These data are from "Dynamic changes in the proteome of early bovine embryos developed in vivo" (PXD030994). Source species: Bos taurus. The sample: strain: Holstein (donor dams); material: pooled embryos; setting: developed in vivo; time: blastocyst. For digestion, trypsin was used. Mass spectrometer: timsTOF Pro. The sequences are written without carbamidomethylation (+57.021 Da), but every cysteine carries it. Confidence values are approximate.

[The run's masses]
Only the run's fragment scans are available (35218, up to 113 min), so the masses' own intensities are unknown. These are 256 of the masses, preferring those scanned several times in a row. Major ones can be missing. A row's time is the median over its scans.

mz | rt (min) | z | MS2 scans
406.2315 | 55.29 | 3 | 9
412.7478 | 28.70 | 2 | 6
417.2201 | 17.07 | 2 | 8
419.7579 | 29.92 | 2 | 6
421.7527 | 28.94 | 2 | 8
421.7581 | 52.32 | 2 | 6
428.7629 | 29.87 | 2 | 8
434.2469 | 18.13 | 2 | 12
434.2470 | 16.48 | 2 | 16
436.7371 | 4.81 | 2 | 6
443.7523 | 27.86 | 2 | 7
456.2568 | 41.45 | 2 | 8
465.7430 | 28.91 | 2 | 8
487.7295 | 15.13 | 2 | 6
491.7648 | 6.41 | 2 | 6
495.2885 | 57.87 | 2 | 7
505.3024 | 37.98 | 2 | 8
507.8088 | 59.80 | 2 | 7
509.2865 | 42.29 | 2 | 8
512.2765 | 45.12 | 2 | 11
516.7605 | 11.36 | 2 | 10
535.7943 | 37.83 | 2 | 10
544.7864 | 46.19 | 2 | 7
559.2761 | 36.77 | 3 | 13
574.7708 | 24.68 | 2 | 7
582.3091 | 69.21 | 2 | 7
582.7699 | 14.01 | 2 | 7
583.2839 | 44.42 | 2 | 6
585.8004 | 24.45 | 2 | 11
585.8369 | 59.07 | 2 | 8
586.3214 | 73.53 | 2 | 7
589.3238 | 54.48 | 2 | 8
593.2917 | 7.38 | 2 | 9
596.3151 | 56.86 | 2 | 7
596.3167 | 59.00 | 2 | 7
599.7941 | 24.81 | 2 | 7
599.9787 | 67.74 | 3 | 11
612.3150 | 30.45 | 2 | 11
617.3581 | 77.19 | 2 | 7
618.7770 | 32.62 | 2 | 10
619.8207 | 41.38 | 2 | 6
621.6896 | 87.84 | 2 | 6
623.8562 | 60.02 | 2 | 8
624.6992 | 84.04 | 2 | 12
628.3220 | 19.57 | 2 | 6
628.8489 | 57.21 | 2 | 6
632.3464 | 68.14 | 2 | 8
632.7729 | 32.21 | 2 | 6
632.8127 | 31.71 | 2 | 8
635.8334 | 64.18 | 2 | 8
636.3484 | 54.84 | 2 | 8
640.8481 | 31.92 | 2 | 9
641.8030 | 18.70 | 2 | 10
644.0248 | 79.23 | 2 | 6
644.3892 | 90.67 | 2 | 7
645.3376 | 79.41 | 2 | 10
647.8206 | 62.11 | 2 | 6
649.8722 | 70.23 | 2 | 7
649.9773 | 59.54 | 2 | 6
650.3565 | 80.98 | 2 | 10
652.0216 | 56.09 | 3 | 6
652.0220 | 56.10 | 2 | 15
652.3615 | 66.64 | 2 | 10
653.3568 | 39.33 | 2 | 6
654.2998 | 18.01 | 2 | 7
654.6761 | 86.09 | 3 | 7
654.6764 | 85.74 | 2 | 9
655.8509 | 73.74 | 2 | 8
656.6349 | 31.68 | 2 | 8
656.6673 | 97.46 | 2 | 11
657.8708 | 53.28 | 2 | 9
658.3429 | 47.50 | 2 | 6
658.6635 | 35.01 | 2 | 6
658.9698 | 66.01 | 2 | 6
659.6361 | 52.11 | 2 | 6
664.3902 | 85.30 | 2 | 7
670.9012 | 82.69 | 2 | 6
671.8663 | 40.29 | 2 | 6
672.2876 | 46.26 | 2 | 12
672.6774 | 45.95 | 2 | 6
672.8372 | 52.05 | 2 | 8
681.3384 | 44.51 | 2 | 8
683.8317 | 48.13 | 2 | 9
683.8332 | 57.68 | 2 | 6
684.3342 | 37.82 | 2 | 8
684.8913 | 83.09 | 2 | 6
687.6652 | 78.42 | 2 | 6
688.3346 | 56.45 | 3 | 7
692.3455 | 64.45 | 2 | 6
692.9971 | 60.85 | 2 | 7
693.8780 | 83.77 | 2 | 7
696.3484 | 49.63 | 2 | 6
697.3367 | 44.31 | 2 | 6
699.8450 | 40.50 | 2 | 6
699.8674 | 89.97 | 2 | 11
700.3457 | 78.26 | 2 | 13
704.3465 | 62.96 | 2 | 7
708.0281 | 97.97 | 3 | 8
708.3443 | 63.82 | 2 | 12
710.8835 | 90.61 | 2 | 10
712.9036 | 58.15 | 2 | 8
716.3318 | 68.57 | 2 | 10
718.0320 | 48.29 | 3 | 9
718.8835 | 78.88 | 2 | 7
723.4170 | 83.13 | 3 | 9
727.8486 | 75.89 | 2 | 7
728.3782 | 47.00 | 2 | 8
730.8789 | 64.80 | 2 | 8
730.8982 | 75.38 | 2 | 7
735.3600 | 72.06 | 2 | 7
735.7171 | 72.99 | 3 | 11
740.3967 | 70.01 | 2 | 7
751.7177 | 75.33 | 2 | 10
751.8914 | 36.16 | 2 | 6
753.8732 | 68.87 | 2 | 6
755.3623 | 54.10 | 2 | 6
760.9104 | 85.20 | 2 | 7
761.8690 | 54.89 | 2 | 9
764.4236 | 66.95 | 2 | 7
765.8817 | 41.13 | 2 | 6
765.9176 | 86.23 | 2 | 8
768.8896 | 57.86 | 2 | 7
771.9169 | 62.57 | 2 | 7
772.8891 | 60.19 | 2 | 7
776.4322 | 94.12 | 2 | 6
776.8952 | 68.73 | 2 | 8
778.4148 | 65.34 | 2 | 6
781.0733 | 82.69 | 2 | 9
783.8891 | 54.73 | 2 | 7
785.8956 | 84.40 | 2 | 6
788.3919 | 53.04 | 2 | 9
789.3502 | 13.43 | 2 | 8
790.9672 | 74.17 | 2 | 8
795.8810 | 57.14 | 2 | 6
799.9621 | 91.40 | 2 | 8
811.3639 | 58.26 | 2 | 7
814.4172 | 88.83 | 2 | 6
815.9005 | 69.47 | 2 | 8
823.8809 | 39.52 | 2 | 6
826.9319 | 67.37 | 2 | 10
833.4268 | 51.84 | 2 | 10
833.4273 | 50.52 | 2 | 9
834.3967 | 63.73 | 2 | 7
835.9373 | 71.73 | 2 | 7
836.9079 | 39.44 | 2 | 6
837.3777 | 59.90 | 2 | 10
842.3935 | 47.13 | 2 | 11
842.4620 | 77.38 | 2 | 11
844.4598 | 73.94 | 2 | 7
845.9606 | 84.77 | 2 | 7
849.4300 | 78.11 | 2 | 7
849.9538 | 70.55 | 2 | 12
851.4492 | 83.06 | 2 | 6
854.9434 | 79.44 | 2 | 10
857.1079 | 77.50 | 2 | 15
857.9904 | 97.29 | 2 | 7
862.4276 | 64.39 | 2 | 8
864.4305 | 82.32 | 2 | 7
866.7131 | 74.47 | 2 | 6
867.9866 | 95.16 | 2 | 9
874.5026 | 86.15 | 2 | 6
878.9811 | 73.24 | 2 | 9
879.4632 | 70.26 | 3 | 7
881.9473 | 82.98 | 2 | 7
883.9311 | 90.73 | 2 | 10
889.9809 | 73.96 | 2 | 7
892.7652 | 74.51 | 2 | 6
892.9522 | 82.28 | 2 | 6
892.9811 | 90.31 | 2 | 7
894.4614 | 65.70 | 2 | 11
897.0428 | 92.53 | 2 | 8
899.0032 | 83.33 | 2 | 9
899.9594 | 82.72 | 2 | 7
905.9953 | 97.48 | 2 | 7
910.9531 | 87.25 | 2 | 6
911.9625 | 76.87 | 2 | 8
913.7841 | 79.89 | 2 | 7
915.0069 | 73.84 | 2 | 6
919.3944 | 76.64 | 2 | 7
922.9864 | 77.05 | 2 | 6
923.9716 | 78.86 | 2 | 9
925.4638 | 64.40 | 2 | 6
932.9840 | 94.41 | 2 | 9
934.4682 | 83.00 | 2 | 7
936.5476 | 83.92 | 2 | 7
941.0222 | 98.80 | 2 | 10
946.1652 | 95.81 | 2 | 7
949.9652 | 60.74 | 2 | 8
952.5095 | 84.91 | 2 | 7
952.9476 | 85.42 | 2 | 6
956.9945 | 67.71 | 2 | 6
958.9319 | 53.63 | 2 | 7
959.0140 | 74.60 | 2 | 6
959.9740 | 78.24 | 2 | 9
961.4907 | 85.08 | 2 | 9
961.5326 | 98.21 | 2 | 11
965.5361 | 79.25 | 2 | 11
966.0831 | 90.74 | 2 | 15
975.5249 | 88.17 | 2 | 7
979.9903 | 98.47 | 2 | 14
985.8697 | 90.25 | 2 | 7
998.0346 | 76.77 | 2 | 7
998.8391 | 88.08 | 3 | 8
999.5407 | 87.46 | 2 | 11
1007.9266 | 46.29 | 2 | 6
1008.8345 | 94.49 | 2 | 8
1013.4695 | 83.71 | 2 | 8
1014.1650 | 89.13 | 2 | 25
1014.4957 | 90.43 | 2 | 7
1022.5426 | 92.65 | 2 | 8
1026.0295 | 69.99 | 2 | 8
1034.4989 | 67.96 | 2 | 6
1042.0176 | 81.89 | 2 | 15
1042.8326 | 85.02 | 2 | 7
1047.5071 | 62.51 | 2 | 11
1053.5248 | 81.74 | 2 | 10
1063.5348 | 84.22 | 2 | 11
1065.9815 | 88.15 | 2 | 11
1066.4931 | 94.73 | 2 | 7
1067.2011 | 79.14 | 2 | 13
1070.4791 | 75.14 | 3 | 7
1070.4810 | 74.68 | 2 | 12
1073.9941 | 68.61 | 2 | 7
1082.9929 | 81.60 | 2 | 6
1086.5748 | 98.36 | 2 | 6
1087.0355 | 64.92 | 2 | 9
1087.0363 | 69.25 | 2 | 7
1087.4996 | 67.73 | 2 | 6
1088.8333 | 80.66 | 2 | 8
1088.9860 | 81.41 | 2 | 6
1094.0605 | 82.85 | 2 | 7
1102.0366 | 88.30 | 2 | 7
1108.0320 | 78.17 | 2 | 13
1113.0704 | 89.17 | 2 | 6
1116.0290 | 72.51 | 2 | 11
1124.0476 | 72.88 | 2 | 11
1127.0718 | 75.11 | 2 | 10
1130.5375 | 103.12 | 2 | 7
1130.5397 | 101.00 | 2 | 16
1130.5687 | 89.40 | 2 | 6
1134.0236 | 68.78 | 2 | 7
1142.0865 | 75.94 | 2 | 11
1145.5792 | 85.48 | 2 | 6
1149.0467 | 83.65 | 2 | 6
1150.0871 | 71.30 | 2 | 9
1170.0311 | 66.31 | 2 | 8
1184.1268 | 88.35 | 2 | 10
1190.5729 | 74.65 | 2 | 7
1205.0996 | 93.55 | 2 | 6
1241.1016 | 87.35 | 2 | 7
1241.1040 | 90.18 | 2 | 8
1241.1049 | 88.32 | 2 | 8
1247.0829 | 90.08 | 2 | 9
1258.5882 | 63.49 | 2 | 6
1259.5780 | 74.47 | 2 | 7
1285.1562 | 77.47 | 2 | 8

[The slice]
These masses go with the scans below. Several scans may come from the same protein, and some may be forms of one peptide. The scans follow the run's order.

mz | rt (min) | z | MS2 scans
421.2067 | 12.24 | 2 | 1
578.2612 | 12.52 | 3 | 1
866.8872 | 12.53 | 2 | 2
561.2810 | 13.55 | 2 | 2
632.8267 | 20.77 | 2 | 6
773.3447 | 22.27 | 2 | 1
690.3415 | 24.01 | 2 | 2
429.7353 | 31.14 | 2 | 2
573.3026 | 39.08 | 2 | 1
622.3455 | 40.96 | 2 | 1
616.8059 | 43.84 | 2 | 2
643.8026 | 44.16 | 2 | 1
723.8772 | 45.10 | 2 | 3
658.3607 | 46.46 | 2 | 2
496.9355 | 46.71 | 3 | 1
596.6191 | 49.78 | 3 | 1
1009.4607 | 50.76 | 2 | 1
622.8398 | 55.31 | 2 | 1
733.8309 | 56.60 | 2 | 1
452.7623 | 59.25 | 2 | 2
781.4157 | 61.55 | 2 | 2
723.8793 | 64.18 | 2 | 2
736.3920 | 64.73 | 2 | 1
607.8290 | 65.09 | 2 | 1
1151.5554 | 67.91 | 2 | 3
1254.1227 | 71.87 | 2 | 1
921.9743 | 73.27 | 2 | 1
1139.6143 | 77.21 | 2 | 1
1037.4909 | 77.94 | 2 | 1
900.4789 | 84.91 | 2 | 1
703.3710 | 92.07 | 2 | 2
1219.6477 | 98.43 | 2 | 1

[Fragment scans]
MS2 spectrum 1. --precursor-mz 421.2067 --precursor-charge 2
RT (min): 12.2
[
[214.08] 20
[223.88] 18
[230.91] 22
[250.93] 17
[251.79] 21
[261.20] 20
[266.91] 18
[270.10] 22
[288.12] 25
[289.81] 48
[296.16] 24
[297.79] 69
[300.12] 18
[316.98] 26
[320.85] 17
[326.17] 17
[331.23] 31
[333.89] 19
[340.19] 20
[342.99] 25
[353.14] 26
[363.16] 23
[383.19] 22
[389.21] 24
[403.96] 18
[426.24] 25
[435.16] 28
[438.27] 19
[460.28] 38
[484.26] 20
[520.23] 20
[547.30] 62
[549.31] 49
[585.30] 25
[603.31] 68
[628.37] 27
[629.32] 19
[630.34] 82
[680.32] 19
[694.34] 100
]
Fragment annotation: {"331.23": "y3 +ALK", "460.28": "y4 +E", "547.30": "y5 +S", "694.34": "y6 +M[Oxidation]"}
Match: FM[Oxidation]SEALK (very strong, 99%)
Source protein: NLR family pyrin domain containing 14 (NLRP14, A0A3Q1LRH3)

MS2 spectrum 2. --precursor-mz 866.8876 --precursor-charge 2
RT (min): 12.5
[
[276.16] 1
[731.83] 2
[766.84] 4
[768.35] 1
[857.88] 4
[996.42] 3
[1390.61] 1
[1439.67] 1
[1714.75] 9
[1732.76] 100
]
Fragment annotation: {"276.16": "y2 +EK", "996.42": "y9", "1390.61": "y13", "766.84": "y15++ +AA", "857.88": "precursor-H2O++"}
Match: EAAALGSHGSCSTEVEK (strong, 90%)
Source protein: V-type proton ATPase subunit G 1 (ATP6V1G1, P79251)

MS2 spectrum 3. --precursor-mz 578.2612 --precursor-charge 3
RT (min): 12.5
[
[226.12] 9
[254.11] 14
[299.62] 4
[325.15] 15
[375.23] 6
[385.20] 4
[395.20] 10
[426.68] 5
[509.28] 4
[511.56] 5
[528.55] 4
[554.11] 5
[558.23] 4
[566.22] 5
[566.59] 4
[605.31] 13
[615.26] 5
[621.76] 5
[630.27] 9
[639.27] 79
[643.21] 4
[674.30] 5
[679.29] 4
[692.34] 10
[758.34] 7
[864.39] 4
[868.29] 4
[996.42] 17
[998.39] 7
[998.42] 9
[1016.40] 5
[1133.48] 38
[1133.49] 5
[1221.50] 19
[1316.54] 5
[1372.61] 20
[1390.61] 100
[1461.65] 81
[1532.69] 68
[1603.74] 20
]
Fragment annotation: {"375.23": "y3 +VEK", "605.31": "y5 +TE", "692.34": "y6 +S", "426.68": "y7++ +C", "996.42": "y9 +GS", "1133.49": "y10 +H", "639.27": "y12++ +GS", "1390.61": "y13 +L", "1461.65": "y14 +A", "1532.69": "y15 +A", "1603.74": "y16 +A", "615.26": "b13++", "558.23": "y10-H2O++", "630.27": "y12-H2O++", "1372.61": "y13-H2O", "758.34": "y15-NH3++", "254.11": "b3-H2O", "325.15": "b4-H2O"}
Match: EAAALGSHGSCSTEVEK (very strong, 99%)
Source protein: V-type proton ATPase subunit G 1 (ATP6V1G1, P79251)

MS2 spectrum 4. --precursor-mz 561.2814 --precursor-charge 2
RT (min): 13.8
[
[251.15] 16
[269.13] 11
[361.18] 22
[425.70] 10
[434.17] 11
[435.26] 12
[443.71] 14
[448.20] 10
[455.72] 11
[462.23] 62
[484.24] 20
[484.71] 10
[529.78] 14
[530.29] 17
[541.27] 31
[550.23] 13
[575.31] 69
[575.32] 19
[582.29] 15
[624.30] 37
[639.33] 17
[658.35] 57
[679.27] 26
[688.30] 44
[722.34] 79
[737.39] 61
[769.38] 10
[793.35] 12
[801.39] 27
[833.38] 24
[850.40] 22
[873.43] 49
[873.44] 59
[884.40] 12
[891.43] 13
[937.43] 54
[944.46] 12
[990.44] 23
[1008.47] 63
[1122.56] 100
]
Fragment annotation: {"361.18": "y3 +EGR", "462.23": "y4 +T", "575.31": "y5 +I", "722.34": "y6 +M[Oxidation]", "850.40": "y7 +Q", "937.43": "y8 +S", "1008.47": "y9 +A", "658.35": "y6-CH4SO", "833.38": "y7-NH3", "873.43": "y8-CH4SO", "944.46": "y9-CH4SO"}
Match: IASQM[Oxidation]ITEGR (very strong, 99%)
Source protein: COP9 signalosome complex subunit 4 (COPS4, Q3SZA0)

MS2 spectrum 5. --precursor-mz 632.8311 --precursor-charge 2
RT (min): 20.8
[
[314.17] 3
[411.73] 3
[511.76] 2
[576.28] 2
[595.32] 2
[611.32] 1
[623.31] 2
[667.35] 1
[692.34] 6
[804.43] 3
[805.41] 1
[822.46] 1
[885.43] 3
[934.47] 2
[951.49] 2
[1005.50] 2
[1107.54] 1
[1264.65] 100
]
Fragment annotation: {"595.32": "y4", "822.46": "y6 +IN", "411.73": "y6++", "951.49": "y7 +E", "511.76": "y8++ +A", "576.28": "y9++ +E", "314.17": "b3 +LEA", "934.47": "b8", "692.34": "y5-NH3", "804.43": "y6-H2O", "805.41": "y6-NH3", "1005.50": "y8-NH3", "1264.65": "precursor"}
Match: LEAEINTYRR (very strong, 99%)
Source protein: KRT18 protein (KRT18, A6H7D3)

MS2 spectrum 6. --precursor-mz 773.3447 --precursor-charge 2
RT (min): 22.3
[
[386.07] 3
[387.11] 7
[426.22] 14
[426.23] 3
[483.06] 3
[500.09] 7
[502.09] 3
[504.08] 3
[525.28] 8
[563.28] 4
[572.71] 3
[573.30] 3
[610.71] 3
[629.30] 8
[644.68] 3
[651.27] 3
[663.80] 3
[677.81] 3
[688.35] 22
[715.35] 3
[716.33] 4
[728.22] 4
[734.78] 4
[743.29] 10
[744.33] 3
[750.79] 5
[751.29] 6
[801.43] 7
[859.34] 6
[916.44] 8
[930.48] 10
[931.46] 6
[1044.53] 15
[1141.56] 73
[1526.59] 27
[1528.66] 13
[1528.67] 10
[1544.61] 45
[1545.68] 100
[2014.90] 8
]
Fragment annotation: {"426.22": "y3 +NHR", "525.28": "y4 +V", "688.35": "y5 +Y", "801.43": "y6 +L", "930.48": "y7 +E", "1044.53": "y8 +N", "1141.56": "y9 +P", "663.80": "y11-NH3++", "387.11": "b4-H2O", "728.22": "b7-NH3", "1545.68": "precursor"}
Match: DSSDPNELYVNHR (very strong, 99%)
Source protein: DNA-directed RNA polymerases I and III subunit RPAC1 (POLR1C, Q32L22)

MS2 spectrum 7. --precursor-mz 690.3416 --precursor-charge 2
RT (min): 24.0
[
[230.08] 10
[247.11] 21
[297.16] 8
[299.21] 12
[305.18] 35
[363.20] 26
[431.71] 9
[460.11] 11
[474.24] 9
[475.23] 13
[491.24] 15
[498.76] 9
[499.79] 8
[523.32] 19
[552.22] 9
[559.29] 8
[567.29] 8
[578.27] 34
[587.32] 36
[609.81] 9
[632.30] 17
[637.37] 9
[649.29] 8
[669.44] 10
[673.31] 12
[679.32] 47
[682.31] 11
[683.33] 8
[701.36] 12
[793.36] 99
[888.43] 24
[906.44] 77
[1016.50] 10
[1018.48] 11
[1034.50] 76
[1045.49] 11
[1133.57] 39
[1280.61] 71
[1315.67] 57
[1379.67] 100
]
Fragment annotation: {"305.18": "y3 +ASK", "491.24": "y5 +GE", "578.27": "y6 +S", "679.32": "y7 +T", "793.36": "y8 +N", "906.44": "y9 +I", "1034.50": "y10 +Q", "1133.57": "y11 +V", "567.29": "y11++", "1280.61": "y12 +M[Oxidation]", "247.11": "b2 +VM[Oxidation]", "474.24": "b4 +VQ", "587.32": "b5 +I", "701.36": "b6 +N", "888.43": "y9-H2O", "1016.50": "y10-H2O", "632.30": "y12-NH3++", "523.32": "b5-CH4SO", "637.37": "b6-CH4SO", "1379.67": "precursor"}
Match: VM[Oxidation]VQINTSGEASK (very strong, 99%)
Source protein: Pyridoxal phosphate homeostasis protein (PLPBP, Q3T0G5)

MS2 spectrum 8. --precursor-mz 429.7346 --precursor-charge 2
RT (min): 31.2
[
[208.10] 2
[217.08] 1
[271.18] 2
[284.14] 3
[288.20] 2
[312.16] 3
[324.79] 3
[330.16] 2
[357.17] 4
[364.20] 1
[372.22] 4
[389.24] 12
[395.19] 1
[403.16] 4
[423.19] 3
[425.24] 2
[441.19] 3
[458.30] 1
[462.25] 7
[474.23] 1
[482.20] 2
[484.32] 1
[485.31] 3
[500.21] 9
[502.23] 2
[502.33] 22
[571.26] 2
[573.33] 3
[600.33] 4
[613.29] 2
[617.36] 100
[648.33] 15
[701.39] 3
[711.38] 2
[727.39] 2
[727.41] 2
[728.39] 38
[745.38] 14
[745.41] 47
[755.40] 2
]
Fragment annotation: {"462.25": "y4", "648.33": "y5 +W", "745.38": "y6 +P", "613.29": "b5"}
Match: IPWSEVK (strong, 90%)
Source protein: NLR family pyrin domain containing 14 (NLRP14, A0A3Q1LRH3)

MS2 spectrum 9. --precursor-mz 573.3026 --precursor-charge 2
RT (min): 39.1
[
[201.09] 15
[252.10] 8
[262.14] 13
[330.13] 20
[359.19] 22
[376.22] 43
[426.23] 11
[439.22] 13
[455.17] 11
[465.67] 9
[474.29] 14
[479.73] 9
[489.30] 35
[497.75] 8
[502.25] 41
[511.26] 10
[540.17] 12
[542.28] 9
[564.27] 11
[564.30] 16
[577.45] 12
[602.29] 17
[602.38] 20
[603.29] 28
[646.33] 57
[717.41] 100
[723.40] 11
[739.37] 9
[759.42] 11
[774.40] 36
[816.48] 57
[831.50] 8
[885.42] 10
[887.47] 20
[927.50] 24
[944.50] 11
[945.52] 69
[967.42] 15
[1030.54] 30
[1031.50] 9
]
Fragment annotation: {"376.22": "y3 +QTK", "489.30": "y4 +L", "602.38": "y5 +L", "717.41": "y6 +D", "816.48": "y7 +V", "945.52": "y8 +E", "201.09": "b2 +AE", "330.13": "b3 +E", "359.19": "y3-NH3", "927.50": "y8-H2O", "564.30": "precursor-H2O++"}
Match: AEEVDLLQTK (very strong, 99%)
Source protein: Structural maintenance of chromosomes protein (SMC2, F1MY41)

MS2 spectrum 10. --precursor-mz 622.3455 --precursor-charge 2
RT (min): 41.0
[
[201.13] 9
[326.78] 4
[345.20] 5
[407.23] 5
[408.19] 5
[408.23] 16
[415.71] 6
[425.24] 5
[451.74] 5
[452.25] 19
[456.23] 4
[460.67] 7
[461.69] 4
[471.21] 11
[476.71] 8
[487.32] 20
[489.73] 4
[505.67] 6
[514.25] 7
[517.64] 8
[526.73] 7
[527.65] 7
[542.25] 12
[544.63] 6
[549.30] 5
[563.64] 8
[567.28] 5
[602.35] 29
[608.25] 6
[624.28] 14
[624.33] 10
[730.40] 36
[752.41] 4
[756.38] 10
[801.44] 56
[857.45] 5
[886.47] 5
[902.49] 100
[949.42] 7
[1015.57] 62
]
Fragment annotation: {"487.32": "y4", "602.35": "y5 +D", "730.40": "y6 +Q", "801.44": "y7 +A", "902.49": "y8 +T", "451.74": "y8++", "1015.57": "y9 +I", "425.24": "b4-H2O", "624.33": "b6-H2O", "201.13": "a2", "471.21": "int. QDNI"}
Match: EVITAQDNIIK (very strong, 99%)
Source protein: Structural maintenance of chromosomes protein (SMC2, F1MY41)

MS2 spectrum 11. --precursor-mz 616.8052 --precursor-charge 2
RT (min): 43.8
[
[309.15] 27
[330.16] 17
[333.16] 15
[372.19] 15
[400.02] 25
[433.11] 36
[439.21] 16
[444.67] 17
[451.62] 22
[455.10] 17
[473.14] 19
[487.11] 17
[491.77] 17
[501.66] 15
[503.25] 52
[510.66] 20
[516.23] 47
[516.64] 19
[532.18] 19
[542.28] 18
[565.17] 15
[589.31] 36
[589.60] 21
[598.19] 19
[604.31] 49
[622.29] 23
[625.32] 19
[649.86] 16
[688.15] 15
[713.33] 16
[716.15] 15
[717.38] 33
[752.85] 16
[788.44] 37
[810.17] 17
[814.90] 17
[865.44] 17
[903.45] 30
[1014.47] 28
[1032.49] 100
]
Fragment annotation: {"503.25": "y4", "604.31": "y5 +T", "717.38": "y6 +L", "788.44": "y7 +A", "903.45": "y8 +D", "1032.49": "y9 +E", "330.16": "b3 +SLE", "516.23": "b5 +DA", "1014.47": "y9-H2O"}
Match: SLEDALTEAQR (very strong, 99%)
Source protein: Structural maintenance of chromosomes protein (SMC2, F1MY41)

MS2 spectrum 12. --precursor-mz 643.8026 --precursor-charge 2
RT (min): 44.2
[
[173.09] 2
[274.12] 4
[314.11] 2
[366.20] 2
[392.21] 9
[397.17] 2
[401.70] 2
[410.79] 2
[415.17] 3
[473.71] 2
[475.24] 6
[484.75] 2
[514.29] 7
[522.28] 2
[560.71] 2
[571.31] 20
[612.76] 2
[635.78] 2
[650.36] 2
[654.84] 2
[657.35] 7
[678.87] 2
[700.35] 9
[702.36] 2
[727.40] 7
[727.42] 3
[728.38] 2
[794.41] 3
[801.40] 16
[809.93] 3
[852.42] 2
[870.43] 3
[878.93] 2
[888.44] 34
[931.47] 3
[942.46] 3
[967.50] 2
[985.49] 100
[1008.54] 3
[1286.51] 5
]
Fragment annotation: {"514.29": "y4", "571.31": "y5 +G", "700.35": "y6 +E", "801.40": "y7 +T", "888.44": "y8 +S", "985.49": "y9 +P", "392.21": "y7-H2O++", "870.43": "y8-H2O", "274.12": "a2"}
Match: DWPSTEGPIER (very strong, 99%)
Source protein: NLR family pyrin domain containing 14 (NLRP14, A0A3Q1LRH3)

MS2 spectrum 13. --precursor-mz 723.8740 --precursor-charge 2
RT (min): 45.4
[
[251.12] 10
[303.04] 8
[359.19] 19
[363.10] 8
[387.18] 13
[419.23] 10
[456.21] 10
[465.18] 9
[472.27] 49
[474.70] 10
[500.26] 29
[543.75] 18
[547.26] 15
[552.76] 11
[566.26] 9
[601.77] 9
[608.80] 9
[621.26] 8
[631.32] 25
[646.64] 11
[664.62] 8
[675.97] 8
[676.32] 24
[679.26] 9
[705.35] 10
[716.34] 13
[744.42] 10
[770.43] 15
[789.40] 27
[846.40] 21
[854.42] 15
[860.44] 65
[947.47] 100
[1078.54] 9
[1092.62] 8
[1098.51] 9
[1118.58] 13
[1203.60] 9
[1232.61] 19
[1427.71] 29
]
Fragment annotation: {"419.23": "y4", "676.32": "y6 +QE", "789.40": "y7 +L", "860.44": "y8 +A", "947.47": "y9 +S", "1232.61": "y12 +DGL", "387.18": "b4", "500.26": "b5 +L", "359.19": "a4", "472.27": "a5"}
Match: ITDGLSALQEASNK (very strong, 99%)
Source protein: Structural maintenance of chromosomes protein (SMC2, F1MY41)

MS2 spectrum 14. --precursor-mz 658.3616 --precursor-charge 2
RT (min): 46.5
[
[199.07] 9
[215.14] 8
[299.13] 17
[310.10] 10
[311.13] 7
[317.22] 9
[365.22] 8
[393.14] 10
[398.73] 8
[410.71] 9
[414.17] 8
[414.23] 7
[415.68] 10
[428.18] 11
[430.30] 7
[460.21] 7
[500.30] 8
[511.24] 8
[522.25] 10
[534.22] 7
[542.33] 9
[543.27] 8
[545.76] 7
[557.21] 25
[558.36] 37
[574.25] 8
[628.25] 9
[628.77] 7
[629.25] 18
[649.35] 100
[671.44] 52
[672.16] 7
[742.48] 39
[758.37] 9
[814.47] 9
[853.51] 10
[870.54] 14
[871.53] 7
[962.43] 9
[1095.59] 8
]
Fragment annotation: {"317.22": "y3 +LGK", "430.30": "y4 +L", "558.36": "y5 +Q", "671.44": "y6 +I", "742.48": "y7 +A", "870.54": "y8 +Q", "500.30": "y9++ +E", "574.25": "b5", "758.37": "b7 +AI", "853.51": "y8-NH3", "199.07": "b2-NH3", "299.13": "b3-H2O", "428.18": "b4-H2O", "557.21": "b5-NH3", "628.25": "b6-NH3", "1095.59": "b10-NH3", "649.35": "precursor-H2O++"}
Match: QSTEQAIQLLGK (very strong, 99%)
Source protein: Iduronate 2-sulfatase (IDS, A0AAA9SE69)

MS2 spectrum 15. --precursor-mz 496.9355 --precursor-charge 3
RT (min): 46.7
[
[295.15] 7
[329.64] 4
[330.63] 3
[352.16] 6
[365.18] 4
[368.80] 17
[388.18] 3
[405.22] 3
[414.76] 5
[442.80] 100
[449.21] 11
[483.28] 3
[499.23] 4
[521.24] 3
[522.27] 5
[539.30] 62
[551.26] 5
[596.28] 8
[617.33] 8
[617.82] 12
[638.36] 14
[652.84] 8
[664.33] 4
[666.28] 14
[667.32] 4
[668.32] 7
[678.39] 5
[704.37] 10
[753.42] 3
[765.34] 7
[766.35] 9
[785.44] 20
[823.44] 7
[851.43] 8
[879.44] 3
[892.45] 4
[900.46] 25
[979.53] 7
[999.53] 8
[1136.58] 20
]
Fragment annotation: {"539.30": "y5", "638.36": "y6 +V", "785.44": "y7 +F", "900.46": "y8 +D", "999.53": "y9 +V", "1136.58": "y10 +H", "617.33": "y11++ +P", "652.84": "y12++ +A", "704.37": "b7", "851.43": "b8 +F", "295.15": "y2-NH3", "522.27": "y5-NH3", "823.44": "a8", "352.16": "int. HVD", "405.22": "int. APHV", "449.21": "int. PHVD", "499.23": "int. HVDF", "596.28": "int. PHVDF"}
Match: ALAPHVDFVGGLHR (very strong, 99%)
Source protein: Tripeptidyl-peptidase 1 (TPP1, Q0V8B6)

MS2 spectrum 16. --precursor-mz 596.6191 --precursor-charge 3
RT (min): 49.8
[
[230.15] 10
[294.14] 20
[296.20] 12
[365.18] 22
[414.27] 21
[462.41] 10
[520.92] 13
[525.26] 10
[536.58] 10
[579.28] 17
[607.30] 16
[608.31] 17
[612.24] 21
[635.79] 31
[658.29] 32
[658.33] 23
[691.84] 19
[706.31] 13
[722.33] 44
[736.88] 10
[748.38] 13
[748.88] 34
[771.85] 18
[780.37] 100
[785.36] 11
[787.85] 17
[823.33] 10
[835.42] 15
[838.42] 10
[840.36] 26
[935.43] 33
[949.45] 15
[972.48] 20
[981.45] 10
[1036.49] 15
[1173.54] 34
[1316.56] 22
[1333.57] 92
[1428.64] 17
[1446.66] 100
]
Fragment annotation: {"365.18": "y3 +AM[Oxidation]K", "722.33": "y6 +DEL", "949.45": "y8 +NL", "1036.49": "y9 +S", "1173.54": "y10 +H", "1333.57": "y11 +C", "1446.66": "y12 +L", "780.37": "y13++ +I", "414.27": "y4-CH4SO", "658.33": "y6-CH4SO", "972.48": "y9-CH4SO", "1428.64": "y12-H2O", "748.38": "y13-CH4SO++", "935.43": "b8-H2O"}
Match: EVILCHSNLDELAM[Oxidation]K (very strong, 99%)
Source protein: NLR family pyrin domain containing 14 (NLRP14, A0A3Q1LRH3)

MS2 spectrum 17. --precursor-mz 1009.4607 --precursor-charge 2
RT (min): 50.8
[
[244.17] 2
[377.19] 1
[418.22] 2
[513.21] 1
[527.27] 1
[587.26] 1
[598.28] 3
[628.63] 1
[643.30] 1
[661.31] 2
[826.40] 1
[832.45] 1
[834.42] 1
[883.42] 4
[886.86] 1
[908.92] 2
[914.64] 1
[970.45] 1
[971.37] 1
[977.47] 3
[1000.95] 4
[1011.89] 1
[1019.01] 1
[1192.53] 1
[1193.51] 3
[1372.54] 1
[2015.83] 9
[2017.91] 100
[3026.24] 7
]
Fragment annotation: {"418.22": "y4", "661.31": "y6 +QD", "826.40": "b7", "883.42": "b8 +G", "970.45": "b9 +S", "886.86": "b16++", "643.30": "y6-H2O", "1000.95": "precursor-NH3++", "2017.91": "precursor"}
Match: SLM[Oxidation]HLDLGSNCLQDDGVK (strong, 90%)
Source protein: NLR family pyrin domain containing 14 (NLRP14, A0A3Q1LRH3)

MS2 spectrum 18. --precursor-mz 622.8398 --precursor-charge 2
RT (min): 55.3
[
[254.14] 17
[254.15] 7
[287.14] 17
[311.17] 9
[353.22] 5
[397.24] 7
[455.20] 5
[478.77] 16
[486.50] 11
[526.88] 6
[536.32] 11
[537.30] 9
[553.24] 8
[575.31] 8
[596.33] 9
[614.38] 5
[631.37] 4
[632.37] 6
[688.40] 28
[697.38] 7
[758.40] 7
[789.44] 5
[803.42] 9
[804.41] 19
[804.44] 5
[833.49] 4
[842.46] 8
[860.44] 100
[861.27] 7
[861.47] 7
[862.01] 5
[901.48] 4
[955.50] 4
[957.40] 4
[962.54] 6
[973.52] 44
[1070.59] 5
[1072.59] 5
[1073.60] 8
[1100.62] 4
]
Fragment annotation: {"631.37": "y5", "688.40": "y6 +G", "803.42": "y7 +D", "860.44": "y8 +G", "973.52": "y9 +L", "1072.59": "y10 +V", "1070.59": "b11", "955.50": "y9-H2O", "254.15": "b3-H2O"}
Match: ATVLGDGTLEIR (very strong, 99%)
Source protein: Leucine rich repeat and Ig domain containing 2 (LINGO2, A0AAA9SHP1)

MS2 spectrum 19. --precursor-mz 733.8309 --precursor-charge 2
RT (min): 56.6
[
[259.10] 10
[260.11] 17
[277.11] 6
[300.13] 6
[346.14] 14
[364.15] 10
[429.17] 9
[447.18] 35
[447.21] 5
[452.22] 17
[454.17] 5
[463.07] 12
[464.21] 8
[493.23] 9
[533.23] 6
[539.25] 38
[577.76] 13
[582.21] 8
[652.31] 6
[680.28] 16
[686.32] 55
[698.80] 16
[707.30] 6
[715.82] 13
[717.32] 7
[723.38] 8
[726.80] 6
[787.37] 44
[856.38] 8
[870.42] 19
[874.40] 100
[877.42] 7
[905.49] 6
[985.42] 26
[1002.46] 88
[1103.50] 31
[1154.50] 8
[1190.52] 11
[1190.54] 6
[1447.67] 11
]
Fragment annotation: {"452.22": "y3 +NYR", "539.25": "y4 +S", "686.32": "y5 +F", "787.37": "y6 +T", "874.40": "y7 +S", "1002.46": "y8 +Q", "1103.50": "y9 +T", "1190.54": "y10 +S", "277.11": "b2 +[Acetyl]-SF", "364.15": "b3 +S", "680.28": "b6 +TQS", "856.38": "y7-H2O", "985.42": "y8-NH3", "493.23": "y8-NH3++", "259.10": "b2-H2O", "346.14": "b3-H2O", "447.18": "b4-H2O"}
Match: [Acetyl]-SFSTQSTFSNYR (very strong, 99%)
Source protein: KRT18 protein (KRT18, A6H7D3)

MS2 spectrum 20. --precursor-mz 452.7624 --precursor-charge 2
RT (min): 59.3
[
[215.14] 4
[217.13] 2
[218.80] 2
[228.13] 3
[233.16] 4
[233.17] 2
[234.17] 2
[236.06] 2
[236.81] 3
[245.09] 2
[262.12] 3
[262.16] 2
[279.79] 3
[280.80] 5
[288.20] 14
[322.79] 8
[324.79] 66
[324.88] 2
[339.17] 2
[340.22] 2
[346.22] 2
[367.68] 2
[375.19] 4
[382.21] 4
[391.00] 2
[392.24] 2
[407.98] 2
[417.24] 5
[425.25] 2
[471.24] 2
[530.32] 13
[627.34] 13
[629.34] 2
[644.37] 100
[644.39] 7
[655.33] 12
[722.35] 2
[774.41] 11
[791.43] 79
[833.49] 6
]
Fragment annotation: {"288.20": "y2 +LR", "530.32": "y4 +LE", "644.37": "y5 +N", "791.43": "y6 +F", "627.34": "y5-NH3", "774.41": "y6-NH3", "233.17": "a2", "228.13": "int. NL", "262.12": "int. FN"}
Match: IFNLELR (strong, 95%)
Source protein: NLR family pyrin domain containing 14 (NLRP14, A0A3Q1LRH3)

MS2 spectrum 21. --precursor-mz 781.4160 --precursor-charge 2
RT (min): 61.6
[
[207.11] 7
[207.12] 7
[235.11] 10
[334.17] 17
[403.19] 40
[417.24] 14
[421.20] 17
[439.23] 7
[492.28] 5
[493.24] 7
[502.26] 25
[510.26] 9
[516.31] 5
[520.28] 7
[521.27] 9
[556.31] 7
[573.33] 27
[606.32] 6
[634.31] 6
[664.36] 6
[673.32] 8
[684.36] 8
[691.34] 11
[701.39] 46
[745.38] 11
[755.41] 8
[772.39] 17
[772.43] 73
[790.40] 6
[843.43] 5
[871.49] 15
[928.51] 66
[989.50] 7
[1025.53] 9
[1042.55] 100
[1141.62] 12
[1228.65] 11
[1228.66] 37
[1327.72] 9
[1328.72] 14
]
Fragment annotation: {"417.24": "y3 +LER", "516.31": "y4 +V", "573.33": "y5 +G", "701.39": "y6 +Q", "772.43": "y7 +A", "871.49": "y8 +V", "928.51": "y9 +G", "1042.55": "y10 +N", "1141.62": "y11 +V", "1228.66": "y12 +S", "1327.72": "y13 +V", "664.36": "y13++", "235.11": "b2 +AY", "334.17": "b3 +V", "421.20": "b4 +S", "520.28": "b5 +V", "634.31": "b6 +N", "691.34": "b7 +G", "790.40": "b8 +V", "989.50": "b10 +AQ", "556.31": "y5-NH3", "684.36": "y6-NH3", "755.41": "y7-NH3", "1025.53": "y10-NH3", "606.32": "y12-NH3++", "403.19": "b4-H2O", "502.26": "b5-H2O", "673.32": "b7-H2O", "772.39": "b8-H2O", "843.43": "b9-H2O", "207.11": "a2", "492.28": "a5"}
Match: AYVSVNGVAQGVLER (very strong, 99%)
Source protein: a variant or close relative of Beta-galactosidase (GLB1, Q58D55)

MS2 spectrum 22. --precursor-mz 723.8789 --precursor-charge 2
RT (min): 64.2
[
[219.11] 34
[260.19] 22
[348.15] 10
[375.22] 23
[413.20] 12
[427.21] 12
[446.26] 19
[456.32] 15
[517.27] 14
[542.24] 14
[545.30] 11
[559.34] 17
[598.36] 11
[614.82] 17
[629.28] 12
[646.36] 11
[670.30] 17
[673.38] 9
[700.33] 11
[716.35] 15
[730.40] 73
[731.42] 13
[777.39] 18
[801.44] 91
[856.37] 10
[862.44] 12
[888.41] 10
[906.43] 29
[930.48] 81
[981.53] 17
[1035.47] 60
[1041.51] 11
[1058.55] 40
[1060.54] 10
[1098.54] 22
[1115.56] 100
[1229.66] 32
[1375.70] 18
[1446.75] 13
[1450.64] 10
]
Fragment annotation: {"260.19": "y2 +LK", "375.22": "y3 +D", "446.26": "y4 +A", "559.34": "y5 +L", "673.38": "y6 +N", "730.40": "y7 +G", "801.44": "y8 +A", "930.48": "y9 +E", "1115.56": "y11 +GQ", "614.82": "y12++ +L", "1375.70": "y13 +F", "219.11": "b2 +AF", "517.27": "b5 +LGQ", "888.41": "b9", "1041.51": "y10-NH3", "629.28": "b6-NH3", "700.33": "b7-NH3", "1446.75": "precursor"}
Match: AFLGQEAGNLADLK (very strong, 99%)
Source protein: SLC3A2 protein (SLC3A2, Q08DL0)
Likely also present: DPSLEEMTEAAVR, charge 2, m/z 724.34; its peaks: b4 413.20, b5 542.24, y5 545.30, y7 777.39, y8 906.43, y9 1035.47

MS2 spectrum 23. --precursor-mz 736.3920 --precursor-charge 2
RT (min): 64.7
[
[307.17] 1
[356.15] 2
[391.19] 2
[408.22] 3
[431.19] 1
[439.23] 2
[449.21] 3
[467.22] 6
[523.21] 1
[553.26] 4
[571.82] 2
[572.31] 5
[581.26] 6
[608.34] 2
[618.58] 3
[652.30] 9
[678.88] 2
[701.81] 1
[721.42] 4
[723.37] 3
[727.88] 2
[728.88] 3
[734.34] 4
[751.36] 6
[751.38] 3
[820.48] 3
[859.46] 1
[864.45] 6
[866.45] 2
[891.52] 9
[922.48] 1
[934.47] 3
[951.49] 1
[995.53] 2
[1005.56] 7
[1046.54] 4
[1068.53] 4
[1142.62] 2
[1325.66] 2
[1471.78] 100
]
Fragment annotation: {"408.22": "y3 +NFK", "608.34": "y5 +SI", "721.42": "y6 +I", "820.48": "y7 +V", "891.52": "y8 +A", "1005.56": "y9 +N", "1142.62": "y10 +H", "571.82": "y10++", "678.88": "y12++ +LT", "467.22": "b4", "581.26": "b5 +N", "652.30": "b6 +A", "751.38": "b7 +V", "864.45": "b8 +I", "951.49": "b9 +S", "1325.66": "b12 +INF", "391.19": "y3-NH3", "449.21": "b4-H2O", "734.34": "b7-NH3", "1046.54": "b10-H2O", "439.23": "a4", "727.88": "precursor-NH3++", "1471.78": "precursor"}
Match: DLTHNAVISINFK (very strong, 99%)
Source protein: 5'-3' exoribonuclease (XRN2, F1MKX7)

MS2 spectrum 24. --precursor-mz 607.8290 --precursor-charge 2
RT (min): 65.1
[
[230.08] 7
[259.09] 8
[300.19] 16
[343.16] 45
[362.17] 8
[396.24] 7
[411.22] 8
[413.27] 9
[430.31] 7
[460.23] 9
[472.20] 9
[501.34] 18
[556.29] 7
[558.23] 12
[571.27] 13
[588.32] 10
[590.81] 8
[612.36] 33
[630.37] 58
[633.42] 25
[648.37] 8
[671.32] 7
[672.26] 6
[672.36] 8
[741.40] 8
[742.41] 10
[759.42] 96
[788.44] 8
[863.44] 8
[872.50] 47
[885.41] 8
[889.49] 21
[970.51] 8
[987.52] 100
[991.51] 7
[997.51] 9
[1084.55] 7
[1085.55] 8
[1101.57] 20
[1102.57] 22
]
Fragment annotation: {"630.37": "y5", "759.42": "y6 +E", "872.50": "y7 +I", "987.52": "y8 +D", "343.16": "b3 +NLD", "741.40": "b6 +IER", "612.36": "y5-H2O", "970.51": "y8-NH3", "411.22": "b7-NH3++"}
Match: NLDIERPTTR (strong, 90%)
Source protein: a variant or close relative of Tubulin alpha-1C chain (TUBA1C, Q3ZCJ7)

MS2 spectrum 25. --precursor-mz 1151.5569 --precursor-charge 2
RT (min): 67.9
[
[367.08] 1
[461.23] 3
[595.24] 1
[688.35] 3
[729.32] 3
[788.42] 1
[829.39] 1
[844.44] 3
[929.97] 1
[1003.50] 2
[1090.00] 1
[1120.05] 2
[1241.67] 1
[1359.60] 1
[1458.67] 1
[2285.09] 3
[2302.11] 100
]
Fragment annotation: {"461.23": "y4", "688.35": "y7 +GGI", "844.44": "y9 +GV", "1241.67": "y14", "729.32": "b8", "1359.60": "b16", "1458.67": "b17 +V", "2302.11": "precursor"}
Match: GGWGSGNLGAGM[Oxidation]AGGLVGVGGIQGEK (weak, 60%)
Source protein: KRT18 protein (KRT18, A6H7D3), if the peptide is right

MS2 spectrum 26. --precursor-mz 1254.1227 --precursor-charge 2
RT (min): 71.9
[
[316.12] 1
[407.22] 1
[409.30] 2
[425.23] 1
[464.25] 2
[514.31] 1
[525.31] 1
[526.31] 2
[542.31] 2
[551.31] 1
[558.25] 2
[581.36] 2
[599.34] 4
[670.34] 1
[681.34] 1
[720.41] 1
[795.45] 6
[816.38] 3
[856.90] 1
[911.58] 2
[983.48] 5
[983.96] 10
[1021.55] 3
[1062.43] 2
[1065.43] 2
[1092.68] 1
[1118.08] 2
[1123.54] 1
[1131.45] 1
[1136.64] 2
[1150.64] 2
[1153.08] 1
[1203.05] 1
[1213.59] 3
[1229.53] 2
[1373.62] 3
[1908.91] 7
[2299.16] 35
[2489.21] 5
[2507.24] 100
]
Fragment annotation: {"816.38": "y7", "1373.62": "y13", "856.90": "y16++ +PEI", "1908.91": "y18 +PV", "983.48": "y19++ +G", "542.31": "b5", "599.34": "b6 +G", "795.45": "b8 +PV", "1021.55": "b10 +PE", "2507.24": "precursor"}
Match: LDVTLGPVPEISGPQSTSQNQDPK (strong, 90%)
Source protein: EBNA1 binding protein 2 (EBNA1BP2, F1MUZ0)

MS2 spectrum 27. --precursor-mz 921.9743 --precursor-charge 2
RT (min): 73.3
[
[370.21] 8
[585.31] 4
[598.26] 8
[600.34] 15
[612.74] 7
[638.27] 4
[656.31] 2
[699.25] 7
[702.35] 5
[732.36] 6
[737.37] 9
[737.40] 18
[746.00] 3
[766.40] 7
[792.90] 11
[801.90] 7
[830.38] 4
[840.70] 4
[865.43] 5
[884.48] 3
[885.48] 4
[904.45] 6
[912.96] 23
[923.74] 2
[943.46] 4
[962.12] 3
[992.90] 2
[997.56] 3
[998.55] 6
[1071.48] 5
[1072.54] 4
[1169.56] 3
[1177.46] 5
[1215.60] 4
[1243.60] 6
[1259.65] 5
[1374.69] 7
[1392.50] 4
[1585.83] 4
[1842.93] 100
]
Fragment annotation: {"600.34": "y5", "737.40": "y6 +H", "884.48": "y7 +F", "997.56": "y8 +L", "1259.65": "y10 +FD", "1374.69": "y11 +D", "737.37": "y12++ +V", "865.43": "y14++ +QQ", "370.21": "b3 +IQQ", "1243.60": "b10", "792.90": "y13-NH3++", "912.96": "precursor-H2O++", "1842.93": "precursor"}
Match: IQQVDFDLFHPSLQR (very strong, 99%)
Source protein: NADH dehydrogenase (ubiquinone) complex I, assembly factor 6 (NDUFAF6, A7YVD7)

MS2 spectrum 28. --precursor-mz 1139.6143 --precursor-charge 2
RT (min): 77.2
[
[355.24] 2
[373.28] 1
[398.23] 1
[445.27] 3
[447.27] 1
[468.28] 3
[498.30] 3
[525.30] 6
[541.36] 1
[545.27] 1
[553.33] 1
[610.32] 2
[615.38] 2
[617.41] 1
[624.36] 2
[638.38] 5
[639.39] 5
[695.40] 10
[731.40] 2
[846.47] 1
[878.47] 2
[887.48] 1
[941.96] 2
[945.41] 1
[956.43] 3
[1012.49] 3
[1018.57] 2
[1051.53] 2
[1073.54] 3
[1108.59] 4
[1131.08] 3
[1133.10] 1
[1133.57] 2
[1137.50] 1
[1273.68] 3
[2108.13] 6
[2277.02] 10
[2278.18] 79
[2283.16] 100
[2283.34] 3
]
Fragment annotation: {"731.40": "y7", "887.48": "y9 +GV", "1073.54": "y11 +GE", "1273.68": "y13 +SI", "2108.13": "y22", "525.30": "b6", "638.38": "b7 +L", "695.40": "b8 +G", "1131.08": "precursor-NH3++"}
Match: VAPSAVLGPNVSIGEGVTIGEGVR (strong, 90%)
Source protein: Mannose-1-phosphate guanylyltransferase regulatory subunit alpha (GMPPA, E1BEN4)

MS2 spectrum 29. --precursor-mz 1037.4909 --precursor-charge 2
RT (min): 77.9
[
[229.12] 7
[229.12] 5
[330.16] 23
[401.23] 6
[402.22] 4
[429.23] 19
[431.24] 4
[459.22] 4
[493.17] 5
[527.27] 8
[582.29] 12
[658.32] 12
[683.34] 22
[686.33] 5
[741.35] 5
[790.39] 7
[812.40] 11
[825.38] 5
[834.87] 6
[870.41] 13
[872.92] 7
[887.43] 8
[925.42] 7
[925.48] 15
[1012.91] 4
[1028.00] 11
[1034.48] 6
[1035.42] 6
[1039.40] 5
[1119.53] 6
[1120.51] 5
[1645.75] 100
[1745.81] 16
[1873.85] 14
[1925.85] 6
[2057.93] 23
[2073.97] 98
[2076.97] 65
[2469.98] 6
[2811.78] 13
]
Fragment annotation: {"582.29": "y4", "683.34": "y5 +T", "812.40": "y6 +E", "925.48": "y7 +L", "1645.75": "y13", "872.92": "y14++ +V", "1873.85": "y15 +E", "330.16": "b3 +TVE", "429.23": "b4 +V", "1034.48": "b9", "2073.97": "precursor"}
Match: TVEVPM[Oxidation]M[Oxidation]TLDLETPYFR (very strong, 99%)
Source protein: Serpin A3-1 (SERPINA3-1, Q9TTE1) (or a close relative)

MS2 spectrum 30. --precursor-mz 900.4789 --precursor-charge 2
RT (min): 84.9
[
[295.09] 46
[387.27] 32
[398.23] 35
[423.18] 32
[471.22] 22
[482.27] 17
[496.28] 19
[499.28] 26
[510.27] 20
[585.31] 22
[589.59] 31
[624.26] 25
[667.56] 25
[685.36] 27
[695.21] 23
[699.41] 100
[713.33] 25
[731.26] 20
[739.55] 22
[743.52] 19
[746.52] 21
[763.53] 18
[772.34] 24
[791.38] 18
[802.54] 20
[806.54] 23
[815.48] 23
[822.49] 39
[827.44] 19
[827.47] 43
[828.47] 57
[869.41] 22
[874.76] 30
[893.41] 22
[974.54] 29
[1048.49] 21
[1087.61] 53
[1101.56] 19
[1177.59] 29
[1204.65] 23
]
Fragment annotation: {"387.27": "y3 +LVR", "699.41": "y6 +PTN", "827.47": "y7 +Q", "974.54": "y8 +F", "1087.61": "y9 +L", "713.33": "b7", "1101.56": "b10 +LFQ", "685.36": "y12-H2O++", "827.44": "y15-NH3++"}
Match: ELGLNADLFQPTNLVR (strong, 90%)
Source protein: E3 ubiquitin-protein ligase HECTD3 (HECTD3, F1MJS5)

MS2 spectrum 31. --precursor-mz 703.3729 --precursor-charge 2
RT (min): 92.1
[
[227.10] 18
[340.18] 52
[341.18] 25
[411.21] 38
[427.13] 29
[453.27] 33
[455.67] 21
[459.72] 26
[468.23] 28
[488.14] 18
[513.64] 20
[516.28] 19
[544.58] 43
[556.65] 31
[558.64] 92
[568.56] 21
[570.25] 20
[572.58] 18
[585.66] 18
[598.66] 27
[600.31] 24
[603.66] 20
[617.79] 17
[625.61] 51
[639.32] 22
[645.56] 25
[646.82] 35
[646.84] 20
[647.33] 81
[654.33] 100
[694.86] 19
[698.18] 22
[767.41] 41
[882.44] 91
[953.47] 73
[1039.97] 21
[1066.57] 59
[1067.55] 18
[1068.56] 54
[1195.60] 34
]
Fragment annotation: {"654.33": "y5", "767.41": "y6 +L", "882.44": "y7 +D", "953.47": "y8 +A", "1195.60": "y10 +EL", "646.82": "y11++ +P", "340.18": "b3 +LPE", "453.27": "b4 +L", "639.32": "b6 +AD", "468.23": "y8-H2O++", "694.86": "precursor-NH3++"}
Match: LPELADLGQFFR (very strong, 99%)
Source protein: Long-chain-fatty-acid--CoA ligase (ACSL6, A0A3Q1NEA4)

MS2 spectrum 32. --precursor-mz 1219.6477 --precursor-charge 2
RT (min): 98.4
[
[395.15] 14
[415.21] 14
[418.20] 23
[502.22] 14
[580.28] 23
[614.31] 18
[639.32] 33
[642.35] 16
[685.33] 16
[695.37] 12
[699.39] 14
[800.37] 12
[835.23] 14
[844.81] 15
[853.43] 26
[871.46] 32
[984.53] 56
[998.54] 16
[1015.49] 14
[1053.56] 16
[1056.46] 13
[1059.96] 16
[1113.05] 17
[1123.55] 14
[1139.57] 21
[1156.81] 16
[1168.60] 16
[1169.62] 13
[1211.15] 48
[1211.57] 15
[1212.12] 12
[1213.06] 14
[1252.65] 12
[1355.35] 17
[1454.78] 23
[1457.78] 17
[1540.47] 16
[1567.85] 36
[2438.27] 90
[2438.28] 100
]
Fragment annotation: {"639.32": "y5", "1139.57": "y10", "1252.65": "y11 +L", "1454.78": "y13 +TT", "1567.85": "y14 +L", "614.31": "b6", "871.46": "b9 +VSA", "984.53": "b10 +L", "695.37": "b7-H2O", "853.43": "b9-H2O", "1168.60": "b12-H2O", "1169.62": "b12-NH3", "1211.15": "precursor-NH3++", "2438.28": "precursor", "415.21": "int. AETI"}
Match: AQAETIVSALTTLSNVSLDTIYK (weak, 60%)
Source protein: Coiled-coil domain containing 90B (CCDC90B, A0AAA9TGQ0), if the peptide is right

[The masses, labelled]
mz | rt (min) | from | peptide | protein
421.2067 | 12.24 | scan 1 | FM[Oxidation]SEALK | NLRP14
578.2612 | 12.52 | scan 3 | EAAALGSHGSCSTEVEK | ATP6V1G1
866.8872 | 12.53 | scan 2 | EAAALGSHGSCSTEVEK | ATP6V1G1
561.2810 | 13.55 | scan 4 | IASQM[Oxidation]ITEGR | COPS4
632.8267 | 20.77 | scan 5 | LEAEINTYRR | KRT18
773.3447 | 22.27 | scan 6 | DSSDPNELYVNHR | POLR1C
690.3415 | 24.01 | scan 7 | VM[Oxidation]VQINTSGEASK | PLPBP
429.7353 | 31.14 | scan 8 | IPWSEVK | NLRP14
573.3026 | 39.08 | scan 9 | AEEVDLLQTK | SMC2
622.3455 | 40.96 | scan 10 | EVITAQDNIIK | SMC2
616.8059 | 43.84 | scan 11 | SLEDALTEAQR | SMC2
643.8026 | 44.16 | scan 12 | DWPSTEGPIER | NLRP14
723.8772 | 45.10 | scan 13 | ITDGLSALQEASNK | SMC2
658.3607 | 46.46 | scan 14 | QSTEQAIQLLGK | IDS
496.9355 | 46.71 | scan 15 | ALAPHVDFVGGLHR | TPP1
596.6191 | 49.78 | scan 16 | EVILCHSNLDELAM[Oxidation]K | NLRP14
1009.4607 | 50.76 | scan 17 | SLM[Oxidation]HLDLGSNCLQDDGVK | NLRP14
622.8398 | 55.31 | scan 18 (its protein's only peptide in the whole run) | ATVLGDGTLEIR | LINGO2 (rests on one peptide)
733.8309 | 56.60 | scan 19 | [Acetyl]-SFSTQSTFSNYR | KRT18
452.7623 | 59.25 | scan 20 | IFNLELR | NLRP14
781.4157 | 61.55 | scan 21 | AYVSVNGVAQGVLER | a variant or close relative of GLB1
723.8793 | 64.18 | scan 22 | AFLGQEAGNLADLK | SLC3A2
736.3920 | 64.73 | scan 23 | DLTHNAVISINFK | XRN2
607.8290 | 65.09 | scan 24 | NLDIERPTTR | a variant or close relative of TUBA1C
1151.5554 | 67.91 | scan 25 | GGWGSGNLGAGM[Oxidation]AGGLVGVGGIQGEK (uncertain) | KRT18, if the peptide is right
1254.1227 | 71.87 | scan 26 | LDVTLGPVPEISGPQSTSQNQDPK | EBNA1BP2
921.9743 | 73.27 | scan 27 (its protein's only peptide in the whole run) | IQQVDFDLFHPSLQR | NDUFAF6 (rests on one peptide)
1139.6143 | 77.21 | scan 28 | VAPSAVLGPNVSIGEGVTIGEGVR | GMPPA
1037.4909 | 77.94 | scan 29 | TVEVPM[Oxidation]M[Oxidation]TLDLETPYFR | SERPINA3-1 (or a close relative)
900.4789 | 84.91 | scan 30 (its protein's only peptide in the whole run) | ELGLNADLFQPTNLVR | HECTD3 (rests on one peptide)
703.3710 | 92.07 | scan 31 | LPELADLGQFFR | ACSL6
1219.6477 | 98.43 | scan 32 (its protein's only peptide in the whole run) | AQAETIVSALTTLSNVSLDTIYK (uncertain) | CCDC90B, if the peptide is right (rests on one peptide)

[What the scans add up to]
- Scans 1, 8, 12, 16, 17 and 20: 6 peptides of NLR family pyrin domain containing 14 (NLRP14, A0A3Q1LRH3). These scans cover residues 46-52, 237-247, 680-701, 865-871 and 904-921 of its 1096 residues.
- Scans 5 and 19: 2 peptides of KRT18 protein (KRT18, A6H7D3). These scans cover residues 15-26 and 385-394 of its 442 residues. Scan 25 may belong here too.
- Scans 9, 10, 11 and 13: 4 peptides of Structural maintenance of chromosomes protein (SMC2, F1MY41). These scans cover residues 298-308, 355-368, 723-732 and 880-890 of its 1191 residues.